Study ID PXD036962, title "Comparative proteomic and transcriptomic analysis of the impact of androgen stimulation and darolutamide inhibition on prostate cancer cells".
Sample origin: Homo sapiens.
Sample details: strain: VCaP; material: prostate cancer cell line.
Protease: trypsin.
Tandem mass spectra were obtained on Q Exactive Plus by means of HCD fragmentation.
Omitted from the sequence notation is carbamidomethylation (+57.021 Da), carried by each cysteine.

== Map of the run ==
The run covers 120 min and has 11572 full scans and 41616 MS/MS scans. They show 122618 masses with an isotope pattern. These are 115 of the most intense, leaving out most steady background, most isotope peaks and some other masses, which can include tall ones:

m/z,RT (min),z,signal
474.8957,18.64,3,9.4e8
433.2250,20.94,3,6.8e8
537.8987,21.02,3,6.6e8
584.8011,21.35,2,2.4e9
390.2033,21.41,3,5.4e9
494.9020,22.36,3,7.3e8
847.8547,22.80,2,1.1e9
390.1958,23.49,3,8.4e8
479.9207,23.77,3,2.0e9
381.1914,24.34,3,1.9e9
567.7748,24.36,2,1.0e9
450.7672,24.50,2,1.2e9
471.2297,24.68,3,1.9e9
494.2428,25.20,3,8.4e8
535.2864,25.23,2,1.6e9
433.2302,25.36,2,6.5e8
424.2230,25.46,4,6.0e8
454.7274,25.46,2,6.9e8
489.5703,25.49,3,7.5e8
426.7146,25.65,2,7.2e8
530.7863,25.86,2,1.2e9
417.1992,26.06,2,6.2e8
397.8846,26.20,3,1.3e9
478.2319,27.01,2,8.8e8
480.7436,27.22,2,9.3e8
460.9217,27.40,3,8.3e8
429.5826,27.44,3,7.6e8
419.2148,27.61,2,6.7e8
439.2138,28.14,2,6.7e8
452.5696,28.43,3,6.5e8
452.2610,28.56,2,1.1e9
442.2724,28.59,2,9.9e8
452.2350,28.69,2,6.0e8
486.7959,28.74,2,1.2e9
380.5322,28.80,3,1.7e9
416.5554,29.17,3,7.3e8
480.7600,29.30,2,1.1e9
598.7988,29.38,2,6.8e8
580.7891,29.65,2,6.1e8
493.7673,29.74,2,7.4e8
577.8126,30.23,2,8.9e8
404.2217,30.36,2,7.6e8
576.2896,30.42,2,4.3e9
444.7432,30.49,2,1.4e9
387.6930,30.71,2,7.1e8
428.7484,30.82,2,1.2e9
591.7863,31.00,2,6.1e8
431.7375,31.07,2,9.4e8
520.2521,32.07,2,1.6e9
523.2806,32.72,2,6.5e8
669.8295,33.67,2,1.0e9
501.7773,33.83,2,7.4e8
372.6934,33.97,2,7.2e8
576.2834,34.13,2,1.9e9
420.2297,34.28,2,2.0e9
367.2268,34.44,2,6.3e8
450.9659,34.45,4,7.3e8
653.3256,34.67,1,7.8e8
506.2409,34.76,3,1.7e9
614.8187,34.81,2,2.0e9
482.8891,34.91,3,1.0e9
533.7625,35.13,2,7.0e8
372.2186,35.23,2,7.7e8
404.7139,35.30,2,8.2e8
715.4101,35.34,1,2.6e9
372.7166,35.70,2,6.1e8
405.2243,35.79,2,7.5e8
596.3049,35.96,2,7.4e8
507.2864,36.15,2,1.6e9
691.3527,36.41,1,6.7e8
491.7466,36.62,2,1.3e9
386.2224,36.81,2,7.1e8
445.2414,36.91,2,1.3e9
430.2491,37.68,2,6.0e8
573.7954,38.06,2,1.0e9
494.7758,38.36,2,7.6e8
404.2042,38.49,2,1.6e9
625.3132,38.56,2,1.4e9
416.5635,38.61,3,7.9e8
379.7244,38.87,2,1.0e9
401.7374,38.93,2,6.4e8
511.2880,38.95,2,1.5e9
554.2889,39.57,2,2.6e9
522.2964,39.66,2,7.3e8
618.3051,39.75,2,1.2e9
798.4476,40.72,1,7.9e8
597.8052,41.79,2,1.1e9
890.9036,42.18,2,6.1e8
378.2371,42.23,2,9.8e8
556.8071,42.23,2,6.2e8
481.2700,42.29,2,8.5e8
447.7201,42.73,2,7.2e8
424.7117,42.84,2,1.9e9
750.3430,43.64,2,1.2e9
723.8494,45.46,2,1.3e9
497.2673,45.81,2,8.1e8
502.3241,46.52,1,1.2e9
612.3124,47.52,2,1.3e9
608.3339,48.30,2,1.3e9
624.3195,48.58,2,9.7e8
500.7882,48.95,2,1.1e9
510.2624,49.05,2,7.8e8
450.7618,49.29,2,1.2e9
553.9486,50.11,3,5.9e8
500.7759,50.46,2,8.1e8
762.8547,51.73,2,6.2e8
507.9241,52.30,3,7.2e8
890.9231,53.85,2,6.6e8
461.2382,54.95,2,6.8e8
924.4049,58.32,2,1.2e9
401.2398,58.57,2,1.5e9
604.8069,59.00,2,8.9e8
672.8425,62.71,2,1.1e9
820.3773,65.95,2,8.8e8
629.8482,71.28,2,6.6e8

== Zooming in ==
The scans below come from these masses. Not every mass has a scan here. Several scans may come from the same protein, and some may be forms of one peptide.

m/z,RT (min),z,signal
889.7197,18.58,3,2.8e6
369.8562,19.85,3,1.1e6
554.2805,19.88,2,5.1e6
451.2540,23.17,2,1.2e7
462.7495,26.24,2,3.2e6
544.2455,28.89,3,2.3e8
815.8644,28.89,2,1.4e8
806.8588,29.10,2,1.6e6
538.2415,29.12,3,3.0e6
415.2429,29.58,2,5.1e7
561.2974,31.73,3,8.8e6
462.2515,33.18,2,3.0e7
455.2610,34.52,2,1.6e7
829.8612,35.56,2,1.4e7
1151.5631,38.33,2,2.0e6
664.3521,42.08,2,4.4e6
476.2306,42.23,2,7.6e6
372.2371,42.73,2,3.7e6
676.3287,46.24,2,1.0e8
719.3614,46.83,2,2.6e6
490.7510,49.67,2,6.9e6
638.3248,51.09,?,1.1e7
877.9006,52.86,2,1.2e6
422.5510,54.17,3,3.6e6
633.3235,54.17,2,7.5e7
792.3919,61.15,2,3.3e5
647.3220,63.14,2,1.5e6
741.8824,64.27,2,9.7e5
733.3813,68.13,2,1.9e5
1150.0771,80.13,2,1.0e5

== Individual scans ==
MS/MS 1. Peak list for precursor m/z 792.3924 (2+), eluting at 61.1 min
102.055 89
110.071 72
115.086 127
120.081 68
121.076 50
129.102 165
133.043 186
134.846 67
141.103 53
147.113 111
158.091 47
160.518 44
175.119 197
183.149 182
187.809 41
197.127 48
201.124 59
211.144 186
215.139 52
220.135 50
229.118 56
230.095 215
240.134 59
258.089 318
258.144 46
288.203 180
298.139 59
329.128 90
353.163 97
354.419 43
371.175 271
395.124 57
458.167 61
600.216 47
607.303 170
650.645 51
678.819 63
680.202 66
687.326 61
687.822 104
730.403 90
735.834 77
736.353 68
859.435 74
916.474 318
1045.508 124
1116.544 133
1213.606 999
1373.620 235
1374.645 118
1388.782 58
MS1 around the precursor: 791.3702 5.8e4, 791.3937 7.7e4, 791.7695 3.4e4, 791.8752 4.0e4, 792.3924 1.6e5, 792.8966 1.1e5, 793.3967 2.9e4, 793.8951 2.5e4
Shortlist:
  LPCPAEGEAELELR (99%)
From: [F-actin]-monooxygenase MICAL3 (MICAL3, Q7RTP6)
What each peak is: y1 at 175.12, y2 at 288.20, y6 at 730.40, y7 at 859.44, y8 at 916.47, y9 at 1045.51, y10 at 1116.54, y11 at 1213.61, y11²⁺ at 607.30, y12 at 1373.62, y12²⁺ at 687.33, y13²⁺ at 735.83, b2 at 211.14, b3 at 371.18, y1-NH3 at 158.09, y12-NH3²⁺ at 678.82, b3-H2O at 353.16, a2 at 183.15, int. PC-CO at 230.10, int. PC at 258.09, int. PAE at 298.14, int. CPA at 329.13, int. CPAE at 458.17, immonium E at 102.06, immonium C(cam) at 133.04

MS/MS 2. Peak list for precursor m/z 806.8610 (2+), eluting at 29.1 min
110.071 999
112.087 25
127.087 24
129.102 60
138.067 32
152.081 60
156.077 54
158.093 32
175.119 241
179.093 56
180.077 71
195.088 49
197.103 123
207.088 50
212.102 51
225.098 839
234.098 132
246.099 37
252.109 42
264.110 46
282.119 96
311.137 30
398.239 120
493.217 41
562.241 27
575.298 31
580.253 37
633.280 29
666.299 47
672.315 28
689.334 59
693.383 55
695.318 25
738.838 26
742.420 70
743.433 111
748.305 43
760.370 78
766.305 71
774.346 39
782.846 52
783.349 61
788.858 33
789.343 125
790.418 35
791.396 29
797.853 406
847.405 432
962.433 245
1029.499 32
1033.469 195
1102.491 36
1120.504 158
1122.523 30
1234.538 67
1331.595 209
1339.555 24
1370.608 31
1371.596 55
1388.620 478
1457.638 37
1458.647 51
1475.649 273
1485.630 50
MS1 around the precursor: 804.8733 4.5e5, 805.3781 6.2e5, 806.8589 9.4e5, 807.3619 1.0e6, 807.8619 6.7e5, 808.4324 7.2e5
Shortlist:
  HSGPNSADSAND[-18.0106]GFVR (85%)
  none of these (15%)
From: Heterogeneous nuclear ribonucleoprotein F (HNRNPF, P52597)
What each peak is: y1 at 175.12, y5 at 575.30, y6 at 689.33, y7 at 760.37, y8 at 847.41, y9 at 962.43, y10 at 1033.47, y11 at 1120.50, y12 at 1234.54, y13 at 1331.60, y13²⁺ at 666.30, y14 at 1388.62, y15 at 1475.65, b2 at 225.10, b3 at 282.12, b5 at 493.22, b6 at 580.25, b8 at 766.31, y1-NH3 at 158.09, y6-NH3 at 672.32, y11-H2O at 1102.49, y14-H2O at 1370.61, y14-NH3 at 1371.60, y15-H2O at 1457.64, b2-H2O at 207.09, b3-H2O at 264.11, b6-H2O at 562.24, b7-H2O at 633.28, b8-H2O at 748.31, a2 at 197.10, prec-H2O²⁺ at 797.85, int. PN at 212.10, immonium H at 110.07, immonium R-NH3 at 112.09, y15-H2O+i at 1458.65

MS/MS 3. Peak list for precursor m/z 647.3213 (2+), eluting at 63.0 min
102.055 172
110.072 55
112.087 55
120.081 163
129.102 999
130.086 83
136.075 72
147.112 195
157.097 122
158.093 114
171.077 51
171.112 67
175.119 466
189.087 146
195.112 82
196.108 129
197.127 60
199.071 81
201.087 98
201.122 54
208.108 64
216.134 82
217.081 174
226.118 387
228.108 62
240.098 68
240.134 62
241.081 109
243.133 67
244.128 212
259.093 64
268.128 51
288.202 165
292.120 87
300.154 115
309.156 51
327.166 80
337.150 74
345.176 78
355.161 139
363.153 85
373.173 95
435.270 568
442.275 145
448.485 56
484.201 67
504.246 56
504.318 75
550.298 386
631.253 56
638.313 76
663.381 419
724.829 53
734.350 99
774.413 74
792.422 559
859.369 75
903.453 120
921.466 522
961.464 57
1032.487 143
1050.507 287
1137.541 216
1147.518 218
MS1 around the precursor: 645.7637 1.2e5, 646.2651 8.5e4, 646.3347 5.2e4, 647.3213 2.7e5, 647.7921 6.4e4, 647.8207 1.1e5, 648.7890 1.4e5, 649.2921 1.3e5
Shortlist:
  [+27.9949]-KSEEEIDFLR (65%)
  K[+27.9949]SEEEIDFLR (25%)
From: Eukaryotic translation initiation factor 3 subunit L (EIF3L, Q9Y262)
What each peak is (first sequence): y1 at 175.12, y2 at 288.20, y3 at 435.27, y4 at 550.30, y5 at 663.38, y6 at 792.42, y7 at 921.47, y8 at 1050.51, y9 at 1137.54, b1 at 157.10, b2 at 244.13, b3 at 373.17, b5 at 631.25, b7 at 859.37, y1-NH3 at 158.09, y6-H2O at 774.41, y7-H2O at 903.45, b2-H2O at 226.12, b3-H2O at 355.16, b4-H2O at 484.20, a1 at 129.10, a2 at 216.13, a3 at 345.18, prec-H2O²⁺ at 638.31, int. SE-CO at 189.09, int. SE-H2O at 199.07, int. SE at 217.08, int. EE-H2O at 241.08, int. EI at 243.13, int. EE at 259.09, immonium E at 102.06, immonium R-NH3 at 112.09, immonium F at 120.08

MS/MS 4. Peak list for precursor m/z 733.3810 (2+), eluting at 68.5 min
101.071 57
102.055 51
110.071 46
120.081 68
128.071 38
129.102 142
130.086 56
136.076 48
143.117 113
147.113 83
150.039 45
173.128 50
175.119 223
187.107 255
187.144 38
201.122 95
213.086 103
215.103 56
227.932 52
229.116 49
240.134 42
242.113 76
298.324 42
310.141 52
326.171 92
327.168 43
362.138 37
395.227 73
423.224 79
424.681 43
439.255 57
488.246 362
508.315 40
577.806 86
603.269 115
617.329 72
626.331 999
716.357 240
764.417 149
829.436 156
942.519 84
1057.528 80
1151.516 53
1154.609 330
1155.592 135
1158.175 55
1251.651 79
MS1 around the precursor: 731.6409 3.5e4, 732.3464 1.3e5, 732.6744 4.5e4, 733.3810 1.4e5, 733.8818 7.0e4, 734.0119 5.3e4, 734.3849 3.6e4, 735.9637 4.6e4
Shortlist:
  DVPPDILLDSPER (99%)
From: Nipped-B-like protein (NIPBL, Q6KC79)
What each peak is: y1 at 175.12, y4 at 488.25, y5 at 603.27, y6 at 716.36, y7 at 829.44, y8 at 942.52, y10 at 1154.61, y10²⁺ at 577.81, y11 at 1251.65, y11²⁺ at 626.33, b2 at 215.10, y11-H2O²⁺ at 617.33, a2 at 187.11, int. DI-CO at 201.12, int. PD at 213.09, int. DI at 229.12, int. PPD at 310.14, int. PDI at 326.17, int. PPDI at 423.22, int. PDIL at 439.26, immonium E at 102.06

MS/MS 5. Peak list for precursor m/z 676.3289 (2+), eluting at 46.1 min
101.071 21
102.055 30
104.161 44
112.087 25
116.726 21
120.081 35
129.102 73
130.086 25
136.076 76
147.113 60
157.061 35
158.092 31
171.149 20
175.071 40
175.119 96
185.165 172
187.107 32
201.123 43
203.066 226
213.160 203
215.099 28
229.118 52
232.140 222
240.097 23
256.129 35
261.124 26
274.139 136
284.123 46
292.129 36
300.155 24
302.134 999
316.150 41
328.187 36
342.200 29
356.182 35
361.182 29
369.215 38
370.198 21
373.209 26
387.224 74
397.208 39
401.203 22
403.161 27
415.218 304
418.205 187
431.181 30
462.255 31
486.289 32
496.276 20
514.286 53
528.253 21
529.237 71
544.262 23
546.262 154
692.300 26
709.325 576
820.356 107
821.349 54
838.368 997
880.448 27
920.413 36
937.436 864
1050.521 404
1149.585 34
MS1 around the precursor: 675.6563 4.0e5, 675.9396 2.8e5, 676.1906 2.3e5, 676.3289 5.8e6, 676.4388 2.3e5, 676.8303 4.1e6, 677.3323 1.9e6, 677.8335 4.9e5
Shortlist:
  SDVLVEYQGEGR (99%)
From: N-acetylglucosamine-6-sulfatase (GNS, P15586)
What each peak is: y1 at 175.12, y2 at 232.14, y3 at 361.18, y4 at 418.21, y5 at 546.26, y6 at 709.33, y7 at 838.37, y8 at 937.44, y9 at 1050.52, y10 at 1149.59, b2 at 203.07, b3 at 302.13, b4 at 415.22, b5 at 514.29, y1-NH3 at 158.09, y5-H2O at 528.25, y5-NH3 at 529.24, y6-NH3 at 692.30, y7-H2O at 820.36, y7-NH3 at 821.35, y8-NH3 at 920.41, b3-H2O at 284.12, b4-H2O at 397.21, b5-H2O at 496.28, a2 at 175.07, a3 at 274.14, a4 at 387.22, a5 at 486.29, int. VL-CO at 185.17, int. VE-CO at 201.12, int. VL at 213.16, int. VE at 229.12, int. YQ at 292.13, int. DVL at 328.19, int. LVE at 342.20, immonium Q at 101.07, immonium E at 102.06, immonium R-NH3 at 112.09, immonium Y at 136.08

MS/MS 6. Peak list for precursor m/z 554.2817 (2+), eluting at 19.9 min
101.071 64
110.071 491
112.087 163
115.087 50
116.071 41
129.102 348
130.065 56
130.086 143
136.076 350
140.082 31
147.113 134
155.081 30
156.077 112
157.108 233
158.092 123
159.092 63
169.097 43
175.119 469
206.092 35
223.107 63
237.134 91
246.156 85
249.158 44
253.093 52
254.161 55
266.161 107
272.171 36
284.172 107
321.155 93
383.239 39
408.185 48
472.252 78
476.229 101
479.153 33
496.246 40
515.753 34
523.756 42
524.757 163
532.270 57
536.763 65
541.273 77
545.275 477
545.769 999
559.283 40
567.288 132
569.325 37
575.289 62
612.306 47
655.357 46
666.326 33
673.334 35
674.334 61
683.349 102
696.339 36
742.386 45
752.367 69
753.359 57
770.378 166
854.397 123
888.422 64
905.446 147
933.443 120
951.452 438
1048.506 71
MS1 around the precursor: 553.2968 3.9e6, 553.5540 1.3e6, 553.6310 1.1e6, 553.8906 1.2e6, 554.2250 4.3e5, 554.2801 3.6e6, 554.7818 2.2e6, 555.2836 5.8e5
Shortlist:
  RPGTEAASYR (99%)
From: Centrosomal protein of 170 kDa protein B (CEP170B, Q9Y4F5)
What each peak is: y1 at 175.12, y4 at 496.25, y5 at 567.29, y8 at 854.40, y9 at 951.45, y9²⁺ at 476.23, b2 at 254.16, b5 at 541.27, b6 at 612.31, b7 at 683.35, b8 at 770.38, b9 at 933.44, y1-H2O at 157.11, y1-NH3 at 158.09, y2-NH3 at 321.16, y3-NH3 at 408.19, b2-NH3 at 237.13, b7-NH3 at 666.33, b8-H2O at 752.37, b8-NH3 at 753.36, a8 at 742.39, a9 at 905.45, prec-H2O²⁺ at 545.28, prec-NH3²⁺ at 545.77, int. PG at 155.08, immonium R-NH3 at 112.09, immonium Y at 136.08

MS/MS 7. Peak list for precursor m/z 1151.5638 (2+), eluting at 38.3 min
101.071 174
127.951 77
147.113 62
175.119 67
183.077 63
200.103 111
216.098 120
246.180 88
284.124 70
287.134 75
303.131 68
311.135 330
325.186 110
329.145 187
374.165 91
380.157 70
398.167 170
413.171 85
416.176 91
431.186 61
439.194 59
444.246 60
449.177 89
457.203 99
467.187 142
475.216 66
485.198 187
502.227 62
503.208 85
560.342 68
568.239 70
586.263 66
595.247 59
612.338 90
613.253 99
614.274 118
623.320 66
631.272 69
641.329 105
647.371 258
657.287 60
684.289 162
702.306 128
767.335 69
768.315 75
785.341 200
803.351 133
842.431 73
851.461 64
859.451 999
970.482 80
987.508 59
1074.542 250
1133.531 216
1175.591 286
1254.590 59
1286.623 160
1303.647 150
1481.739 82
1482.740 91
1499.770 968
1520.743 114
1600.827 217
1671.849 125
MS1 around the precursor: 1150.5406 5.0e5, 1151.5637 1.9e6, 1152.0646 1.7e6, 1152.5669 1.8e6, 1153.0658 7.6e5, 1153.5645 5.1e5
Shortlist:
  EAQSSQATPVQTSQPDSSNIVK (99%)
From: 5'-3' exoribonuclease 1 (XRN1, Q8IZH2)
What each peak is: y1 at 147.11, y2 at 246.18, y5 at 560.34, y6 at 647.37, y8 at 859.45, y9 at 987.51, y10 at 1074.54, y11 at 1175.59, y12 at 1303.65, y14 at 1499.77, y15 at 1600.83, y16 at 1671.85, b3 at 329.15, b4 at 416.18, b5 at 503.21, b6 at 631.27, b7 at 702.31, b8 at 803.35, y8-NH3 at 842.43, y9-NH3 at 970.48, y12-NH3 at 1286.62, y14-NH3 at 1482.74, b2-H2O at 183.08, b3-H2O at 311.14, b4-H2O at 398.17, b5-H2O at 485.20, b6-H2O at 613.25, b7-H2O at 684.29, b8-H2O at 785.34, a5 at 475.22, int. AQ at 200.10, int. QS at 216.10, int. AQS at 287.13, int. QSS at 303.13, int. PVQ at 325.19, int. AQSS at 374.17, int. QSSQ at 431.19, int. PDSSNI at 614.27, int. PVQTSQ at 641.33, immonium Q at 101.07

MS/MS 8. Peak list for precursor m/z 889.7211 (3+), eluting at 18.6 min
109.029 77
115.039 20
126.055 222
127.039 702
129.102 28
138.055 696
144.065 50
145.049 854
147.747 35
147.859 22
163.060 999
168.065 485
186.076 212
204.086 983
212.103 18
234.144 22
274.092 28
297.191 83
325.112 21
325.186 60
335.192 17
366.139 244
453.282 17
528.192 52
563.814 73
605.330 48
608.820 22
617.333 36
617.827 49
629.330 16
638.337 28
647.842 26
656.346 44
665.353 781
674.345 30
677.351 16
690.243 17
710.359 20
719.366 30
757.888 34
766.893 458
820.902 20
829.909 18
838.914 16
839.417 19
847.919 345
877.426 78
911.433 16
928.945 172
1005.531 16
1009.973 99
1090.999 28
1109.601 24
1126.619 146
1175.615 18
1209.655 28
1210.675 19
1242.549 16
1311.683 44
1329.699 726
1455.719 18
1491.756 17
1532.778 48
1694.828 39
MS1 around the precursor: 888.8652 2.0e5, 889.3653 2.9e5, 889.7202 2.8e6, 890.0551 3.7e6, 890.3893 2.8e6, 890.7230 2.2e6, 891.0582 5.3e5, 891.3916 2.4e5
Shortlist:
  GPGIKPN[+1540.5285]QTSK (90%)
From: N-acetylglucosamine-6-sulfatase (GNS, P15586)
What each peak is: y2 at 234.14, y3 at 335.19, y6 at 674.35, b3 at 212.10, b4 at 325.19, b5 at 453.28, y1-H2O at 129.10, a4 at 297.19, HexNAc fragment oxonium at 138.06, HexNAc fragment oxonium at 144.07, HexNAc-2H2O oxonium at 168.07, HexNAc-H2O oxonium at 186.08, HexNAc oxonium at 204.09, HexHexNAc oxonium at 366.14, Hex2HexNAc oxonium at 528.19, Y0²⁺ at 563.81, Y1²⁺ at 665.35, Y2²⁺ at 766.89, Y3²⁺ at 847.92, Y4²⁺ at 928.95, Y5²⁺ at 1009.97, Y0 at 1126.62, Y1 at 1329.70, Y2 at 1532.78, Y3 at 1694.83

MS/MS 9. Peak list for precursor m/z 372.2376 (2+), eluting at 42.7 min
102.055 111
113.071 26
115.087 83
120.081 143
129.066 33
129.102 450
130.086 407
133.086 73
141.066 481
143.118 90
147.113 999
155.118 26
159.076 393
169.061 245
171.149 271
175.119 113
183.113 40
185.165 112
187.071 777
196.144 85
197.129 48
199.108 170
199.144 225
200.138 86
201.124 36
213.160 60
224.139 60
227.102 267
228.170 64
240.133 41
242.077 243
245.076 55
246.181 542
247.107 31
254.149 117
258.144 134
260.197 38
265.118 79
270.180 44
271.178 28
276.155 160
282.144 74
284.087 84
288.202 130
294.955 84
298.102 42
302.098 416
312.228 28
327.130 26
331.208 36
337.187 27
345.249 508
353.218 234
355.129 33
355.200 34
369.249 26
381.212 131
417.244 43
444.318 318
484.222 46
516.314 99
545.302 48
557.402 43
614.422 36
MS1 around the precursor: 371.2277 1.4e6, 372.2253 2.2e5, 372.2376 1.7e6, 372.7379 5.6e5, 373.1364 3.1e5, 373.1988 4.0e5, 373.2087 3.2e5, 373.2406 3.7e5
Shortlist:
  EGLVVVK (99%)
From: Phosphoinositide 3-kinase regulatory subunit 4 (PIK3R4, Q99570)
What each peak is: y1 at 147.11, y2 at 246.18, y3 at 345.25, y4 at 444.32, y5 at 557.40, y6 at 614.42, b2 at 187.07, y1-H2O at 129.10, y1-NH3 at 130.09, y2-H2O at 228.17, b2-H2O at 169.06, b3-H2O at 282.14, b4-H2O at 381.21, a1 at 102.06, a2 at 159.08, int. VV-CO at 171.15, int. LV-CO at 185.17, int. VV at 199.14, int. LV at 213.16, int. GLV at 270.18, int. LVV at 312.23, int. GLVV at 369.25

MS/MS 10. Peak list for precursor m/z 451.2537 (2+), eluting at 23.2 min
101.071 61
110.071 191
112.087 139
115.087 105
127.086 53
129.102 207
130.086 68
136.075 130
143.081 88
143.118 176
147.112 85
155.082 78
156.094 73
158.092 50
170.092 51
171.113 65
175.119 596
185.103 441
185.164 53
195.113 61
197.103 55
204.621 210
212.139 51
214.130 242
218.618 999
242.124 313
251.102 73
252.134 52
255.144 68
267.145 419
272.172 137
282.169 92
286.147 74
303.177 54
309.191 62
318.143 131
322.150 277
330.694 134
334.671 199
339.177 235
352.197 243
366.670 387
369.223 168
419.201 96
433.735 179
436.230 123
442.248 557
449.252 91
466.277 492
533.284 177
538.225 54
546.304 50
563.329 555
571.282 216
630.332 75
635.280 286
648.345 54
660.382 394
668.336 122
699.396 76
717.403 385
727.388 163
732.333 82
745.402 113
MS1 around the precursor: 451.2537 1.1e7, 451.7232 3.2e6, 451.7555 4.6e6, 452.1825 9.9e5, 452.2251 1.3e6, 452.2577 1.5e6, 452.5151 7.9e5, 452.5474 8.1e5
Shortlist:
  [+27.9949]-RGPPPPPR (90%)
From: Transcription elongation regulator 1 (TCERG1, O14776) (or a close relative)
What each peak is: y1 at 175.12, y2 at 272.17, y3 at 369.22, y4 at 466.28, y5 at 563.33, y5²⁺ at 282.17, y6 at 660.38, y6²⁺ at 330.69, y7 at 717.40, b1 at 185.10, b2 at 242.12, b3 at 339.18, b4 at 436.23, b4²⁺ at 218.62, b5 at 533.28, b5²⁺ at 267.15, b6 at 630.33, b7 at 727.39, y1-NH3 at 158.09, y2-NH3 at 255.14, y3-NH3 at 352.20, y4-NH3 at 449.25, y5-NH3 at 546.30, b3-NH3 at 322.15, b4-NH3 at 419.20, a2 at 214.13, a7 at 699.40, prec-H2O²⁺ at 442.25, int. GP-CO at 127.09, int. GP at 155.08, int. PP at 195.11, int. GPP at 252.13, immonium R-NH3 at 112.09

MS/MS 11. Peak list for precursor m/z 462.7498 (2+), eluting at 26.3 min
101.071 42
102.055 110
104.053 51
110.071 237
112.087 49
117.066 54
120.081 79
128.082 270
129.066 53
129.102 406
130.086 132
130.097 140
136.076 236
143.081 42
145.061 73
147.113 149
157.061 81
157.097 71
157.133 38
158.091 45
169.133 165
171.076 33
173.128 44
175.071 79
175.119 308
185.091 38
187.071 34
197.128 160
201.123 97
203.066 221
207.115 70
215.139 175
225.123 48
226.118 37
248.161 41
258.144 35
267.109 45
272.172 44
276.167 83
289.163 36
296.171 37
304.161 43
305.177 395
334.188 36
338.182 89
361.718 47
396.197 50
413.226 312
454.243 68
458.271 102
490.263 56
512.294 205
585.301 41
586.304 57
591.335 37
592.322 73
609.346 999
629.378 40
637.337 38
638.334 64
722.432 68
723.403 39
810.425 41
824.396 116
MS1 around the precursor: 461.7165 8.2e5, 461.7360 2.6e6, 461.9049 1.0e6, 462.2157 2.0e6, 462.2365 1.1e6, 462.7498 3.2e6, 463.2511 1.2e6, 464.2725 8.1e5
Shortlist:
  SDLPVHTR (99%)
From: Centrosomal protein of 170 kDa protein B (CEP170B, Q9Y4F5)
What each peak is: y1 at 175.12, y2 at 276.17, y3 at 413.23, y4 at 512.29, y5 at 609.35, y5²⁺ at 305.18, y6 at 722.43, y6²⁺ at 361.72, b2 at 203.07, y1-NH3 at 158.09, y3-NH3 at 396.20, y5-H2O at 591.34, y5-NH3 at 592.32, y5-H2O²⁺ at 296.17, a2 at 175.07, int. PV-CO at 169.13, int. PV at 197.13, int. PVH at 334.19, int. VHT at 338.18, immonium H at 110.07, immonium R-NH3 at 112.09

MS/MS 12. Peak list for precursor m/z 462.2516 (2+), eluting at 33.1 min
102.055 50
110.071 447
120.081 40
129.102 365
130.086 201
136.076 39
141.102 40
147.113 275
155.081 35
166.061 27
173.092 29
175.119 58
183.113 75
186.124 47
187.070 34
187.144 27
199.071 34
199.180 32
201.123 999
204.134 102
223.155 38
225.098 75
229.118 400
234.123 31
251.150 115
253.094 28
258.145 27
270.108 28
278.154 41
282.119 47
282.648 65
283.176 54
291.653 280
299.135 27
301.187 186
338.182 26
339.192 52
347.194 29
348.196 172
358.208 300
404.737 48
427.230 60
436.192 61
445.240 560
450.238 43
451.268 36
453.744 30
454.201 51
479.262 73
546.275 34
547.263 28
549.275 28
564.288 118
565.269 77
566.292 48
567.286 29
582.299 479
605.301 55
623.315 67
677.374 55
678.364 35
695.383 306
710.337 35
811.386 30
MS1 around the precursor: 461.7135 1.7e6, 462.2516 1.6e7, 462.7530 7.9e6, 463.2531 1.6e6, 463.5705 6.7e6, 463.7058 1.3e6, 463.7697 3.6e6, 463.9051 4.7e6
Shortlist:
  DLLHSGPGK (99%)
From: Lysine-specific demethylase 3B (KDM3B, Q7LBC6)
What each peak is: y1 at 147.11, y2 at 204.13, y3 at 301.19, y4 at 358.21, y5 at 445.24, y6 at 582.30, y6²⁺ at 291.65, y7 at 695.38, y7²⁺ at 348.20, y8²⁺ at 404.74, b2 at 229.12, b4 at 479.26, b5 at 566.29, b6 at 623.32, y1-H2O at 129.10, y1-NH3 at 130.09, y2-H2O at 186.12, y3-H2O at 283.18, y5-H2O at 427.23, y6-H2O at 564.29, y6-NH3 at 565.27, y6-H2O²⁺ at 282.65, y7-H2O at 677.37, y7-H2O²⁺ at 339.19, b6-H2O at 605.30, a2 at 201.12, a4 at 451.27, int. GP at 155.08, int. LH-CO at 223.16, int. HS at 225.10, int. LH at 251.15, int. HSG at 282.12, int. SGPG at 299.14, int. LHS at 338.18, immonium H at 110.07

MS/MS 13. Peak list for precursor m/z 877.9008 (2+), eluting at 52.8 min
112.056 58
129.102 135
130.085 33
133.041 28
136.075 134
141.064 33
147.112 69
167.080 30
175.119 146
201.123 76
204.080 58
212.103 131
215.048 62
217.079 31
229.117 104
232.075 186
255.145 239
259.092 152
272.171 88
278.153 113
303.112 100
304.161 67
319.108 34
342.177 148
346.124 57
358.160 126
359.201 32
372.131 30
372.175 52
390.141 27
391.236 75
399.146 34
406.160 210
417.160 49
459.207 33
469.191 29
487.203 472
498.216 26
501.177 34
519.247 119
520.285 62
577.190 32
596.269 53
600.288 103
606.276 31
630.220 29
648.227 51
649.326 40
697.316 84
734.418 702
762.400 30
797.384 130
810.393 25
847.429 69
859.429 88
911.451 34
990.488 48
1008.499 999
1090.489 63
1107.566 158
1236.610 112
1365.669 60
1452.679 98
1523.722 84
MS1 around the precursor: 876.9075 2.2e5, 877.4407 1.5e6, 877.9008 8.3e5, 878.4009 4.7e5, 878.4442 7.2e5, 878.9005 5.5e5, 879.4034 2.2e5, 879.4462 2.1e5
Shortlist:
  ACASEEVPTLTYEER (99%)
From: Leucine-zipper-like transcriptional regulator 1 (LZTR1, Q8N653)
What each peak is: y1 at 175.12, y2 at 304.16, y4 at 596.27, y5 at 697.32, y6 at 810.39, y7 at 911.45, y8 at 1008.50, y9 at 1107.57, y10 at 1236.61, y12 at 1452.68, y13 at 1523.72, b2 at 232.08, b3 at 303.11, b4 at 390.14, b6 at 648.23, y8-H2O at 990.49, b4-H2O at 372.13, b5-H2O at 501.18, b6-H2O at 630.22, a2 at 204.08, int. CAS at 319.11, int. SEE at 346.12, int. EEV at 358.16, int. ASEE at 417.16, immonium C(cam) at 133.04, immonium Y at 136.08

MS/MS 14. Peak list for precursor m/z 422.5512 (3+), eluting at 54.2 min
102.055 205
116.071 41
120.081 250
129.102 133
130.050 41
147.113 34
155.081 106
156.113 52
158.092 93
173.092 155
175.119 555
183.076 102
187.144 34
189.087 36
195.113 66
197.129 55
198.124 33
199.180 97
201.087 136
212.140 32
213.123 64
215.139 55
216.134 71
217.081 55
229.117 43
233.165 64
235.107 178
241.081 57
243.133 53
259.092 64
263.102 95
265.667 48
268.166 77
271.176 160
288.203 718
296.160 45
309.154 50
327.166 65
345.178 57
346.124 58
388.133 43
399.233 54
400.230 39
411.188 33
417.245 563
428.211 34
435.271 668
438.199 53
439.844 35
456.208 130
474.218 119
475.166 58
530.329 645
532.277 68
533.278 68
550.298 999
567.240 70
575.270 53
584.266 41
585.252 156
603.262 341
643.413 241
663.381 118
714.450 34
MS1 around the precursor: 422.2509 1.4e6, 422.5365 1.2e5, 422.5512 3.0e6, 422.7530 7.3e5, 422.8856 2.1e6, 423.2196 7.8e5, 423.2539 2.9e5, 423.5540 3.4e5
Shortlist:
  KSEEEIDFLR (99%)
From: Eukaryotic translation initiation factor 3 subunit L (EIF3L, Q9Y262)
What each peak is: y1 at 175.12, y2 at 288.20, y3 at 435.27, y4 at 550.30, y5 at 663.38, b2 at 216.13, b3 at 345.18, b3²⁺ at 173.09, b4 at 474.22, b5 at 603.26, y1-NH3 at 158.09, y2-NH3 at 271.18, b2-H2O at 198.12, b3-H2O at 327.17, b4-H2O at 456.21, b5-H2O at 585.25, a5 at 575.27, int. SE-CO at 189.09, int. EI-CO at 215.14, int. SE at 217.08, int. ID at 229.12, int. DF-CO at 235.11, int. EE-H2O at 241.08, int. EI at 243.13, int. EE at 259.09, int. DF at 263.10, int. SEE at 346.12, int. EEE at 388.13, int. SEEE at 475.17, immonium E at 102.06, immonium F at 120.08
Probable second peptide in the scan: EAIIELR (2+, m/z 422.25): b2 at 201.09, y3 at 417.25, y4 at 530.33, y5 at 643.41, y6 at 714.45

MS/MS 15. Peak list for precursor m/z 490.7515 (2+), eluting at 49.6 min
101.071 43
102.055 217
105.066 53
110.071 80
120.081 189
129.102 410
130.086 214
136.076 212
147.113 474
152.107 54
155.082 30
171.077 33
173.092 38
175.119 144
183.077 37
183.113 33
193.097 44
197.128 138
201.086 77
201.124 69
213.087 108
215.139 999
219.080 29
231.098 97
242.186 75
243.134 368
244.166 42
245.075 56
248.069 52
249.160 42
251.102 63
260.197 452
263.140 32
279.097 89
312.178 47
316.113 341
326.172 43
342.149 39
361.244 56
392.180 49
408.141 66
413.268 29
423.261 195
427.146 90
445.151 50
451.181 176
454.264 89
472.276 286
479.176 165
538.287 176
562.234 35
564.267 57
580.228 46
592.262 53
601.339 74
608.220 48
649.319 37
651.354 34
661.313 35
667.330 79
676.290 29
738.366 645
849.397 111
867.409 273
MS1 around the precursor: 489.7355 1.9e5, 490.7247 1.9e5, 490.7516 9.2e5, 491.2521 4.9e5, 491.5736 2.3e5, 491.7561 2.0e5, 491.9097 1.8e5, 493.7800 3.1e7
Shortlist:
  LEAEDYLK (99%)
From: Phosphoinositide 3-kinase regulatory subunit 4 (PIK3R4, Q99570)
What each peak is: y1 at 147.11, y2 at 260.20, y3 at 423.26, y4 at 538.29, y5 at 667.33, y6 at 738.37, y7 at 867.41, b2 at 243.13, y1-H2O at 129.10, y1-NH3 at 130.09, y2-H2O at 242.19, y5-H2O at 649.32, y7-H2O at 849.40, a2 at 215.14, int. EA-CO at 173.09, int. EA-H2O at 183.08, int. EA at 201.09, int. ED at 245.08, int. DY-CO at 251.10, int. DY at 279.10, int. AED at 316.11, int. DYL at 392.18, int. EDY at 408.14, int. AEDY at 479.18, immonium E at 102.06, immonium Y at 136.08

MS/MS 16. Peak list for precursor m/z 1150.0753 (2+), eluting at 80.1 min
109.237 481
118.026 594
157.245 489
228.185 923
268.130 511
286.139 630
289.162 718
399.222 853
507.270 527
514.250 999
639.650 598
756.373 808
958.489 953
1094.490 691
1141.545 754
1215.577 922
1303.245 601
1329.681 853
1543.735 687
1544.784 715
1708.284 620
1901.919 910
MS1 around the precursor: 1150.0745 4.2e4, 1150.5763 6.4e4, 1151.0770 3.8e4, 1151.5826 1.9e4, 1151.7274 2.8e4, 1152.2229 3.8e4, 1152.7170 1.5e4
Shortlist:
  [+27.9949]-EKIDLENTLEQEQEALVNR (40%)
  none of these (60%)
From: Coiled-coil domain-containing protein 6 (CCDC6, Q16204), if the peptide is right
What each peak is: y2 at 289.16, y8 at 958.49, y10 at 1215.58, b2 at 286.14, b3 at 399.22, b4 at 514.25, b6 at 756.37, b2-H2O at 268.13, prec-NH3²⁺ at 1141.55

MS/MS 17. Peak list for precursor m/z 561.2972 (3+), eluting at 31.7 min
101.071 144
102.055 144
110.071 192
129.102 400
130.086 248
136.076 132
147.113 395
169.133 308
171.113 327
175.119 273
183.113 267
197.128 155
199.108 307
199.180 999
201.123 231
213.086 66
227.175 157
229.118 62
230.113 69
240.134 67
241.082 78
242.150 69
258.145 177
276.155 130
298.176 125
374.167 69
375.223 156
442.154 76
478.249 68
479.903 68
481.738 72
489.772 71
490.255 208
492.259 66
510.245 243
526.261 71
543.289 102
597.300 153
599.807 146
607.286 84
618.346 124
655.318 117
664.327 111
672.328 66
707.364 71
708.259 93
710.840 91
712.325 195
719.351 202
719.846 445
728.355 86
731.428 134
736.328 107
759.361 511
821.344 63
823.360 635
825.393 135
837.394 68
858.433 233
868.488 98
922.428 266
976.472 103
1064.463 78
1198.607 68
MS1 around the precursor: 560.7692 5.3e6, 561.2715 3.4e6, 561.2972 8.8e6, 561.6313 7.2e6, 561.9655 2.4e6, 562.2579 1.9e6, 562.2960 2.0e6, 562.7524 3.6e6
Shortlist:
  LIQESDQHLKDVEK (99%)
From: Transcription elongation regulator 1 (TCERG1, O14776)
What each peak is: y1 at 147.11, y2 at 276.16, y3 at 375.22, y4 at 490.26, y5 at 618.35, y6 at 731.43, y7 at 868.49, y10 at 1198.61, y10²⁺ at 599.81, y11²⁺ at 664.33, y12²⁺ at 728.36, b2 at 227.18, y1-H2O at 129.10, y1-NH3 at 130.09, y2-H2O at 258.15, y8-H2O²⁺ at 489.77, y11-H2O²⁺ at 655.32, y12-H2O²⁺ at 719.35, y12-NH3²⁺ at 719.85, a2 at 199.18, immonium Q at 101.07, immonium E at 102.06, immonium H at 110.07

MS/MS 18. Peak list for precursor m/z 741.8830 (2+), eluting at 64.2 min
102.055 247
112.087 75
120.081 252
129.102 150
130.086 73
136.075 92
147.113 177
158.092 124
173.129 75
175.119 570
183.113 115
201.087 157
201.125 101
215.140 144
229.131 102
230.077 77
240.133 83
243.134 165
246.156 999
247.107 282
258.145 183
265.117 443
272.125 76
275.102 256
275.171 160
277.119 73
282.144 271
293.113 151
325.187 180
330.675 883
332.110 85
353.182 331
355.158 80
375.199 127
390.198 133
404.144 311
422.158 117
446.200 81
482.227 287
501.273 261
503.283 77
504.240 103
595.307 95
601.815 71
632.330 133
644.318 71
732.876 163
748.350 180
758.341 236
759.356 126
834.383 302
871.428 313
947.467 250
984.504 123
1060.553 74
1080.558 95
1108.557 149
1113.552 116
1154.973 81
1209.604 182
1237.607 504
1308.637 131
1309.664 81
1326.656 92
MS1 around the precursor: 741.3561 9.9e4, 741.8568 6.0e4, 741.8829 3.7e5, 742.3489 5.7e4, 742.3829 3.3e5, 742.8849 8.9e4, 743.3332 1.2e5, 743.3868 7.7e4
Shortlist:
  [-17.0265]-QVAAELLDREEAR (99%)
From: Protein FRA10AC1 (FRA10AC1, Q70Z53)
What each peak is: y1 at 175.12, y2 at 246.16, y3 at 375.20, y4 at 504.24, y8²⁺ at 501.27, b3 at 282.14, b4 at 353.18, b5 at 482.23, b6 at 595.31, b10 at 1108.56, b11 at 1237.61, b12 at 1308.64, y1-NH3 at 158.09, y2-NH3 at 229.13, y6-NH3 at 758.34, y7-NH3 at 871.43, y8-NH3 at 984.50, y9-NH3 at 1113.55, b3-NH3 at 265.12, a2 at 183.11, a4 at 325.19, a11 at 1209.60, prec-H2O²⁺ at 732.88, int. AE at 201.09, int. EL-CO at 215.14, int. EL at 243.13, int. AAE at 272.13, immonium E at 102.06, immonium R-NH3 at 112.09

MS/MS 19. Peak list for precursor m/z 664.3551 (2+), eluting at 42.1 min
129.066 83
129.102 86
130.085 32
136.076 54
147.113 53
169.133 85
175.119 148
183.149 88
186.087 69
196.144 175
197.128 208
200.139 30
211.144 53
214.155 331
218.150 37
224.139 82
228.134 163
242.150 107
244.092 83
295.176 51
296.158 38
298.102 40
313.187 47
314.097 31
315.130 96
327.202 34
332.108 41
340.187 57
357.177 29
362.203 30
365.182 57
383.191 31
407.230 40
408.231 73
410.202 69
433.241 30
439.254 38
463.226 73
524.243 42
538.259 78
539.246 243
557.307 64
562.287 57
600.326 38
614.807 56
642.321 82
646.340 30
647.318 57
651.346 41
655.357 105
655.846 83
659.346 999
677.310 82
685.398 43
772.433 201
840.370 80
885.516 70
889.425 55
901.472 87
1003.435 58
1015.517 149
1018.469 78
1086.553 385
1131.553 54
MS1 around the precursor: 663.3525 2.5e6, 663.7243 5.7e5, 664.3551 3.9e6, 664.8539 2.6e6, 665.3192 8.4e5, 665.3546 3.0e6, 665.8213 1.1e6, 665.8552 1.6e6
Shortlist:
  QIANEIPVSSNR (99%)
From: 5'-3' exoribonuclease 1 (XRN1, Q8IZH2)
What each peak is: y1 at 175.12, y4 at 463.23, y6 at 659.35, y7 at 772.43, y8 at 901.47, y9 at 1015.52, y10 at 1086.55, y11²⁺ at 600.33, b2 at 242.15, b3 at 313.19, y6-NH3 at 642.32, b2-H2O at 224.14, b3-H2O at 295.18, b3-NH3 at 296.16, b4-NH3 at 410.20, b5-H2O at 538.26, b5-NH3 at 539.25, b6-H2O at 651.35, a2 at 214.16, int. PV-CO at 169.13, int. IP-CO at 183.15, int. AN at 186.09, int. PV at 197.13, int. IP at 211.14, int. NE at 244.09, int. ANE at 315.13, int. EIP at 340.19, int. NEI at 357.18, int. EIPV at 439.25
Probable second peptide in the scan: DTDISIKPEGVR (2+, m/z 665.35): b3 at 332.11, y5 at 557.31, y6 at 685.40, y8 at 885.52

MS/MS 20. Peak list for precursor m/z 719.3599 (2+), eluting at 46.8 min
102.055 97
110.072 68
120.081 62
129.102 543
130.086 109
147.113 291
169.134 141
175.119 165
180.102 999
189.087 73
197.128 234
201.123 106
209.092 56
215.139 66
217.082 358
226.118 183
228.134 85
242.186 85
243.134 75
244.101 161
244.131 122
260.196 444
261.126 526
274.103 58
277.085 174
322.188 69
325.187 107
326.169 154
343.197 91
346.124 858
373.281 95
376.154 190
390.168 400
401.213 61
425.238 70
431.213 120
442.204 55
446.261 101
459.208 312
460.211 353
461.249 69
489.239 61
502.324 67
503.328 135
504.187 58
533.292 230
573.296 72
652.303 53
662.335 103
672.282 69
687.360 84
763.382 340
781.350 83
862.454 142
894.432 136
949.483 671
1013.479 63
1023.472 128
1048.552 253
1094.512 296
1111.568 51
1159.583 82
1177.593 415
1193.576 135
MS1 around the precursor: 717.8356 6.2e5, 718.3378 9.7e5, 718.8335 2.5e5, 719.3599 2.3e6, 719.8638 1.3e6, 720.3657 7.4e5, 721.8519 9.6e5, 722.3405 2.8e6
Shortlist:
  LM[+15.9949]EVSVTESGEIK (99%)
From: Lysine-specific demethylase 3B (KDM3B, Q7LBC6)
What each peak is: y1 at 147.11, y2 at 260.20, y4 at 446.26, y5 at 533.29, y6 at 662.34, y7 at 763.38, y8 at 862.45, y9 at 949.48, y10 at 1048.55, y11 at 1177.59, b2 at 261.13, b3 at 390.17, b4 at 489.24, y1-H2O at 129.10, y1-NH3 at 130.09, y2-H2O at 242.19, y11-H2O at 1159.58, b2-CH4SO at 197.13, b3-CH4SO at 326.17, b4-CH4SO at 425.24, prec-CH4SO²⁺ at 687.36, int. ESG at 274.10, int. M[+15.9949]EV at 376.15, immonium E at 102.06

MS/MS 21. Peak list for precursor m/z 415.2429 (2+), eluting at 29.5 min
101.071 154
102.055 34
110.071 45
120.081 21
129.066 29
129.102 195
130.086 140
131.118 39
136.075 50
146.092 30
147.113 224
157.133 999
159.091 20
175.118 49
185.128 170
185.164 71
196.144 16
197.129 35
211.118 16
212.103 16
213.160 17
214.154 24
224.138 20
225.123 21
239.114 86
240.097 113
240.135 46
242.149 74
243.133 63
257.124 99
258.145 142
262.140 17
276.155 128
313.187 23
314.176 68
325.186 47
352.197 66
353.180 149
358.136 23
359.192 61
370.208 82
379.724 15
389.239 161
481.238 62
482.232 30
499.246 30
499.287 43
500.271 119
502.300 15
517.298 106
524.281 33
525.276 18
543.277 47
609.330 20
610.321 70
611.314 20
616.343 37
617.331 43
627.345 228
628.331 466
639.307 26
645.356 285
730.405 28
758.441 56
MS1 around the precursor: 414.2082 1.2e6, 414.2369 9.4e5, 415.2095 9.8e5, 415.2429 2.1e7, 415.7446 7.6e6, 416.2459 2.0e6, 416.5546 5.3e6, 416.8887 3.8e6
Shortlist:
  ALQQLEK (90%)
What each peak is: y1 at 147.11, y2 at 276.16, y3 at 389.24, y4 at 517.30, y5 at 645.36, y6 at 758.44, y6²⁺ at 379.72, b2 at 185.13, b3 at 313.19, y1-H2O at 129.10, y1-NH3 at 130.09, y2-H2O at 258.15, y4-H2O at 499.29, y4-NH3 at 500.27, y5-H2O at 627.35, y5-NH3 at 628.33, y5-H2O²⁺ at 314.18, a2 at 157.13, int. LQ-CO at 214.15, int. LE-H2O at 225.12, int. LQ at 242.15, int. LE at 243.13, int. QQ at 257.12, int. LQQ at 370.21, immonium Q at 101.07, immonium E at 102.06

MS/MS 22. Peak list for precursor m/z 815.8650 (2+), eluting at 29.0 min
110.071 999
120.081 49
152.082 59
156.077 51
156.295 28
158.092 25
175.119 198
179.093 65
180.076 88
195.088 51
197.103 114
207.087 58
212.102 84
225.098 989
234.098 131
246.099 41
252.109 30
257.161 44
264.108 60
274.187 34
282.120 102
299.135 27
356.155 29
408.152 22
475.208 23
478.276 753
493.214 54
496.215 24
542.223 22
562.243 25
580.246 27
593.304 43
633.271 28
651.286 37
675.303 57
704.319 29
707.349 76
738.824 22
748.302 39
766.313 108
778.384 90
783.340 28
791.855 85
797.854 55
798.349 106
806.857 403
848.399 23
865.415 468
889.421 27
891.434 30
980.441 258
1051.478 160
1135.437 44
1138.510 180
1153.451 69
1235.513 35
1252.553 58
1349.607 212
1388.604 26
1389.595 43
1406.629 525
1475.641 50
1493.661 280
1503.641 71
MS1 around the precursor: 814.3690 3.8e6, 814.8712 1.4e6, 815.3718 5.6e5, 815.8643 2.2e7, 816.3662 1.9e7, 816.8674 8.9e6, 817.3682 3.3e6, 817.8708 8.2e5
Against scan 2, this peptide measures about 18.01 Da heavier. Shared peaks include that scan's b2, b3, b5, b6, b8 and y1. Shifted by that mass: scan 2's y5 to 593.30, y6 to 707.35, y7 to 778.38, y8 to 865.42, y9 to 980.44.
Shortlist:
  HSGPNSADSANDGFVR (99%)
From: Heterogeneous nuclear ribonucleoprotein F (HNRNPF, P52597)
What each peak is: y1 at 175.12, y2 at 274.19, y4 at 478.28, y5 at 593.30, y6 at 707.35, y7 at 778.38, y8 at 865.42, y9 at 980.44, y10 at 1051.48, y11 at 1138.51, y12 at 1252.55, y13 at 1349.61, y13²⁺ at 675.30, y14 at 1406.63, y15 at 1493.66, b2 at 225.10, b3 at 282.12, b5 at 493.21, b6 at 580.25, b7 at 651.29, b8 at 766.31, b12 at 1153.45, y1-NH3 at 158.09, y2-NH3 at 257.16, y14-NH3 at 1389.60, y15-H2O at 1475.64, y15-NH3²⁺ at 738.82, b2-H2O at 207.09, b3-H2O at 264.11, b5-H2O at 475.21, b7-H2O at 633.27, b8-H2O at 748.30, b12-H2O at 1135.44, a2 at 197.10, prec-H2O²⁺ at 806.86, int. PN at 212.10, int. PNS at 299.14, int. SGPN at 356.16, immonium H at 110.07, immonium F at 120.08

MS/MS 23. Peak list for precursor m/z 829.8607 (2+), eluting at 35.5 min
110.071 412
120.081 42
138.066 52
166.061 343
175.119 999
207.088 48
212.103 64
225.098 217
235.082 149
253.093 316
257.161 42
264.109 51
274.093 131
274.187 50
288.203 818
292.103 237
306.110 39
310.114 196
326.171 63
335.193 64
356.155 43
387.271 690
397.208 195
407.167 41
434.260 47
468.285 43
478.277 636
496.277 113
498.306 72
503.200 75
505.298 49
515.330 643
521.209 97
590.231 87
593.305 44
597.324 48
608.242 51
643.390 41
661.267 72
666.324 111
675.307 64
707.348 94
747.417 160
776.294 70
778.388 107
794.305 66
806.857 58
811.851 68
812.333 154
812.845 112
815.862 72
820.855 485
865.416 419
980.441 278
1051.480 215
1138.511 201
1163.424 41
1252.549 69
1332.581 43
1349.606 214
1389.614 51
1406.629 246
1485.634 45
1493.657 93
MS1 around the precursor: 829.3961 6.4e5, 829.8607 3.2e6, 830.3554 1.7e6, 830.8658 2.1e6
Relative to scan 22, this peptide measures about 27.99 Da heavier. Recurring here: scan 22's y9, y10, y11, y12, y13, y13²⁺, y14 and y15. Shifted by that mass: that scan's b2 to 253.09, b3 to 310.11, b5 to 521.21, b6 to 608.24, b8 to 794.31.
Shortlist:
  [+27.9949]-HSGPNSADSANDGFVR (90%)
From: Heterogeneous nuclear ribonucleoprotein F (HNRNPF, P52597)
What each peak is: y1 at 175.12, y2 at 274.19, y4 at 478.28, y5 at 593.31, y6 at 707.35, y7 at 778.39, y8 at 865.42, y9 at 980.44, y10 at 1051.48, y11 at 1138.51, y12 at 1252.55, y13 at 1349.61, y13²⁺ at 675.31, y14 at 1406.63, y15 at 1493.66, b1 at 166.06, b2 at 253.09, b3 at 310.11, b4 at 407.17, b5 at 521.21, b6 at 608.24, b8 at 794.31, y2-NH3 at 257.16, y13-NH3 at 1332.58, y14-NH3 at 1389.61, b2-H2O at 235.08, b3-H2O at 292.10, b5-H2O at 503.20, b6-H2O at 590.23, b7-H2O at 661.27, b8-H2O at 776.29, b12-H2O at 1163.42, a1 at 138.07, a2 at 225.10, prec-H2O²⁺ at 820.86, int. PN at 212.10, int. SGPN at 356.16, immonium H at 110.07, immonium F at 120.08

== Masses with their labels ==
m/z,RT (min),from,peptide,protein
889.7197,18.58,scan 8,GPGIKPN[+1540.5285]QTSK,GNS
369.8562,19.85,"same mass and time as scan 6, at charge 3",RPGTEAASYR,CEP170B
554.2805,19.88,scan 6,RPGTEAASYR,CEP170B
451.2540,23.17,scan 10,[+27.9949]-RGPPPPPR,TCERG1 (or a close relative)
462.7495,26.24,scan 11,SDLPVHTR,CEP170B
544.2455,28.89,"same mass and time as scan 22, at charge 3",HSGPNSADSANDGFVR,HNRNPF
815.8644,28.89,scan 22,HSGPNSADSANDGFVR,HNRNPF
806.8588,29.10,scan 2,HSGPNSADSAND[-18.0106]GFVR,HNRNPF
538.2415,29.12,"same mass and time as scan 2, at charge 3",HSGPNSADSAND[-18.0106]GFVR,HNRNPF
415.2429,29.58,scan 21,ALQQLEK,-
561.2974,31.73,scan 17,LIQESDQHLKDVEK,TCERG1
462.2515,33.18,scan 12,DLLHSGPGK,KDM3B
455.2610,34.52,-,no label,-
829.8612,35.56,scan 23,[+27.9949]-HSGPNSADSANDGFVR,HNRNPF
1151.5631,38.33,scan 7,EAQSSQATPVQTSQPDSSNIVK,XRN1
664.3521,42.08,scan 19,QIANEIPVSSNR,XRN1
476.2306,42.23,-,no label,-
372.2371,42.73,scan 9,EGLVVVK,PIK3R4
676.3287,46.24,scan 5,SDVLVEYQGEGR,GNS
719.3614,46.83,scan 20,LM[+15.9949]EVSVTESGEIK,KDM3B
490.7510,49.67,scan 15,LEAEDYLK,PIK3R4
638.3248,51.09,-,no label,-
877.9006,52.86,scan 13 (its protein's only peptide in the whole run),ACASEEVPTLTYEER,LZTR1 (rests on one peptide)
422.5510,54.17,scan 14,KSEEEIDFLR,EIF3L
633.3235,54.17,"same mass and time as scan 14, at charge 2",KSEEEIDFLR,EIF3L
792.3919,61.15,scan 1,LPCPAEGEAELELR,MICAL3
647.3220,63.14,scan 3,[+27.9949]-KSEEEIDFLR (site uncertain),EIF3L
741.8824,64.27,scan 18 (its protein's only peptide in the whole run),[-17.0265]-QVAAELLDREEAR,FRA10AC1 (rests on one peptide)
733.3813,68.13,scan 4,DVPPDILLDSPER,NIPBL
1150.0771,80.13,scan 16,[+27.9949]-EKIDLENTLEQEQEALVNR (only a guess),"CCDC6, if the peptide is right"

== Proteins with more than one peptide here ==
- Scans 5 and 8: 2 peptides of N-acetylglucosamine-6-sulfatase (GNS, P15586). These scans cover residues 356-366 and 410-421 of its 552 residues.
- Scans 6 and 11: 2 peptides of Centrosomal protein of 170 kDa protein B (CEP170B, Q9Y4F5). These scans cover residues 154-163 and 340-347 of its 1589 residues.
- Scans 7 and 19: 2 peptides of 5'-3' exoribonuclease 1 (XRN1, Q8IZH2). These scans cover residues 1379-1390 and 1622-1643 of its 1706 residues.
- Scans 9 and 15: 2 peptides of Phosphoinositide 3-kinase regulatory subunit 4 (PIK3R4, Q99570). These scans cover residues 47-53 and 302-309 of its 1358 residues.
- Scans 10 and 17: 2 peptides of Transcription elongation regulator 1 (TCERG1, O14776). These scans cover residues 57-64 and 1036-1049 of its 1098 residues. 1 of the peptides could also come from a close relative.
- Scans 12 and 20: 2 peptides of Lysine-specific demethylase 3B (KDM3B, Q7LBC6). These scans cover residues 228-240 and 1295-1303 of its 1761 residues.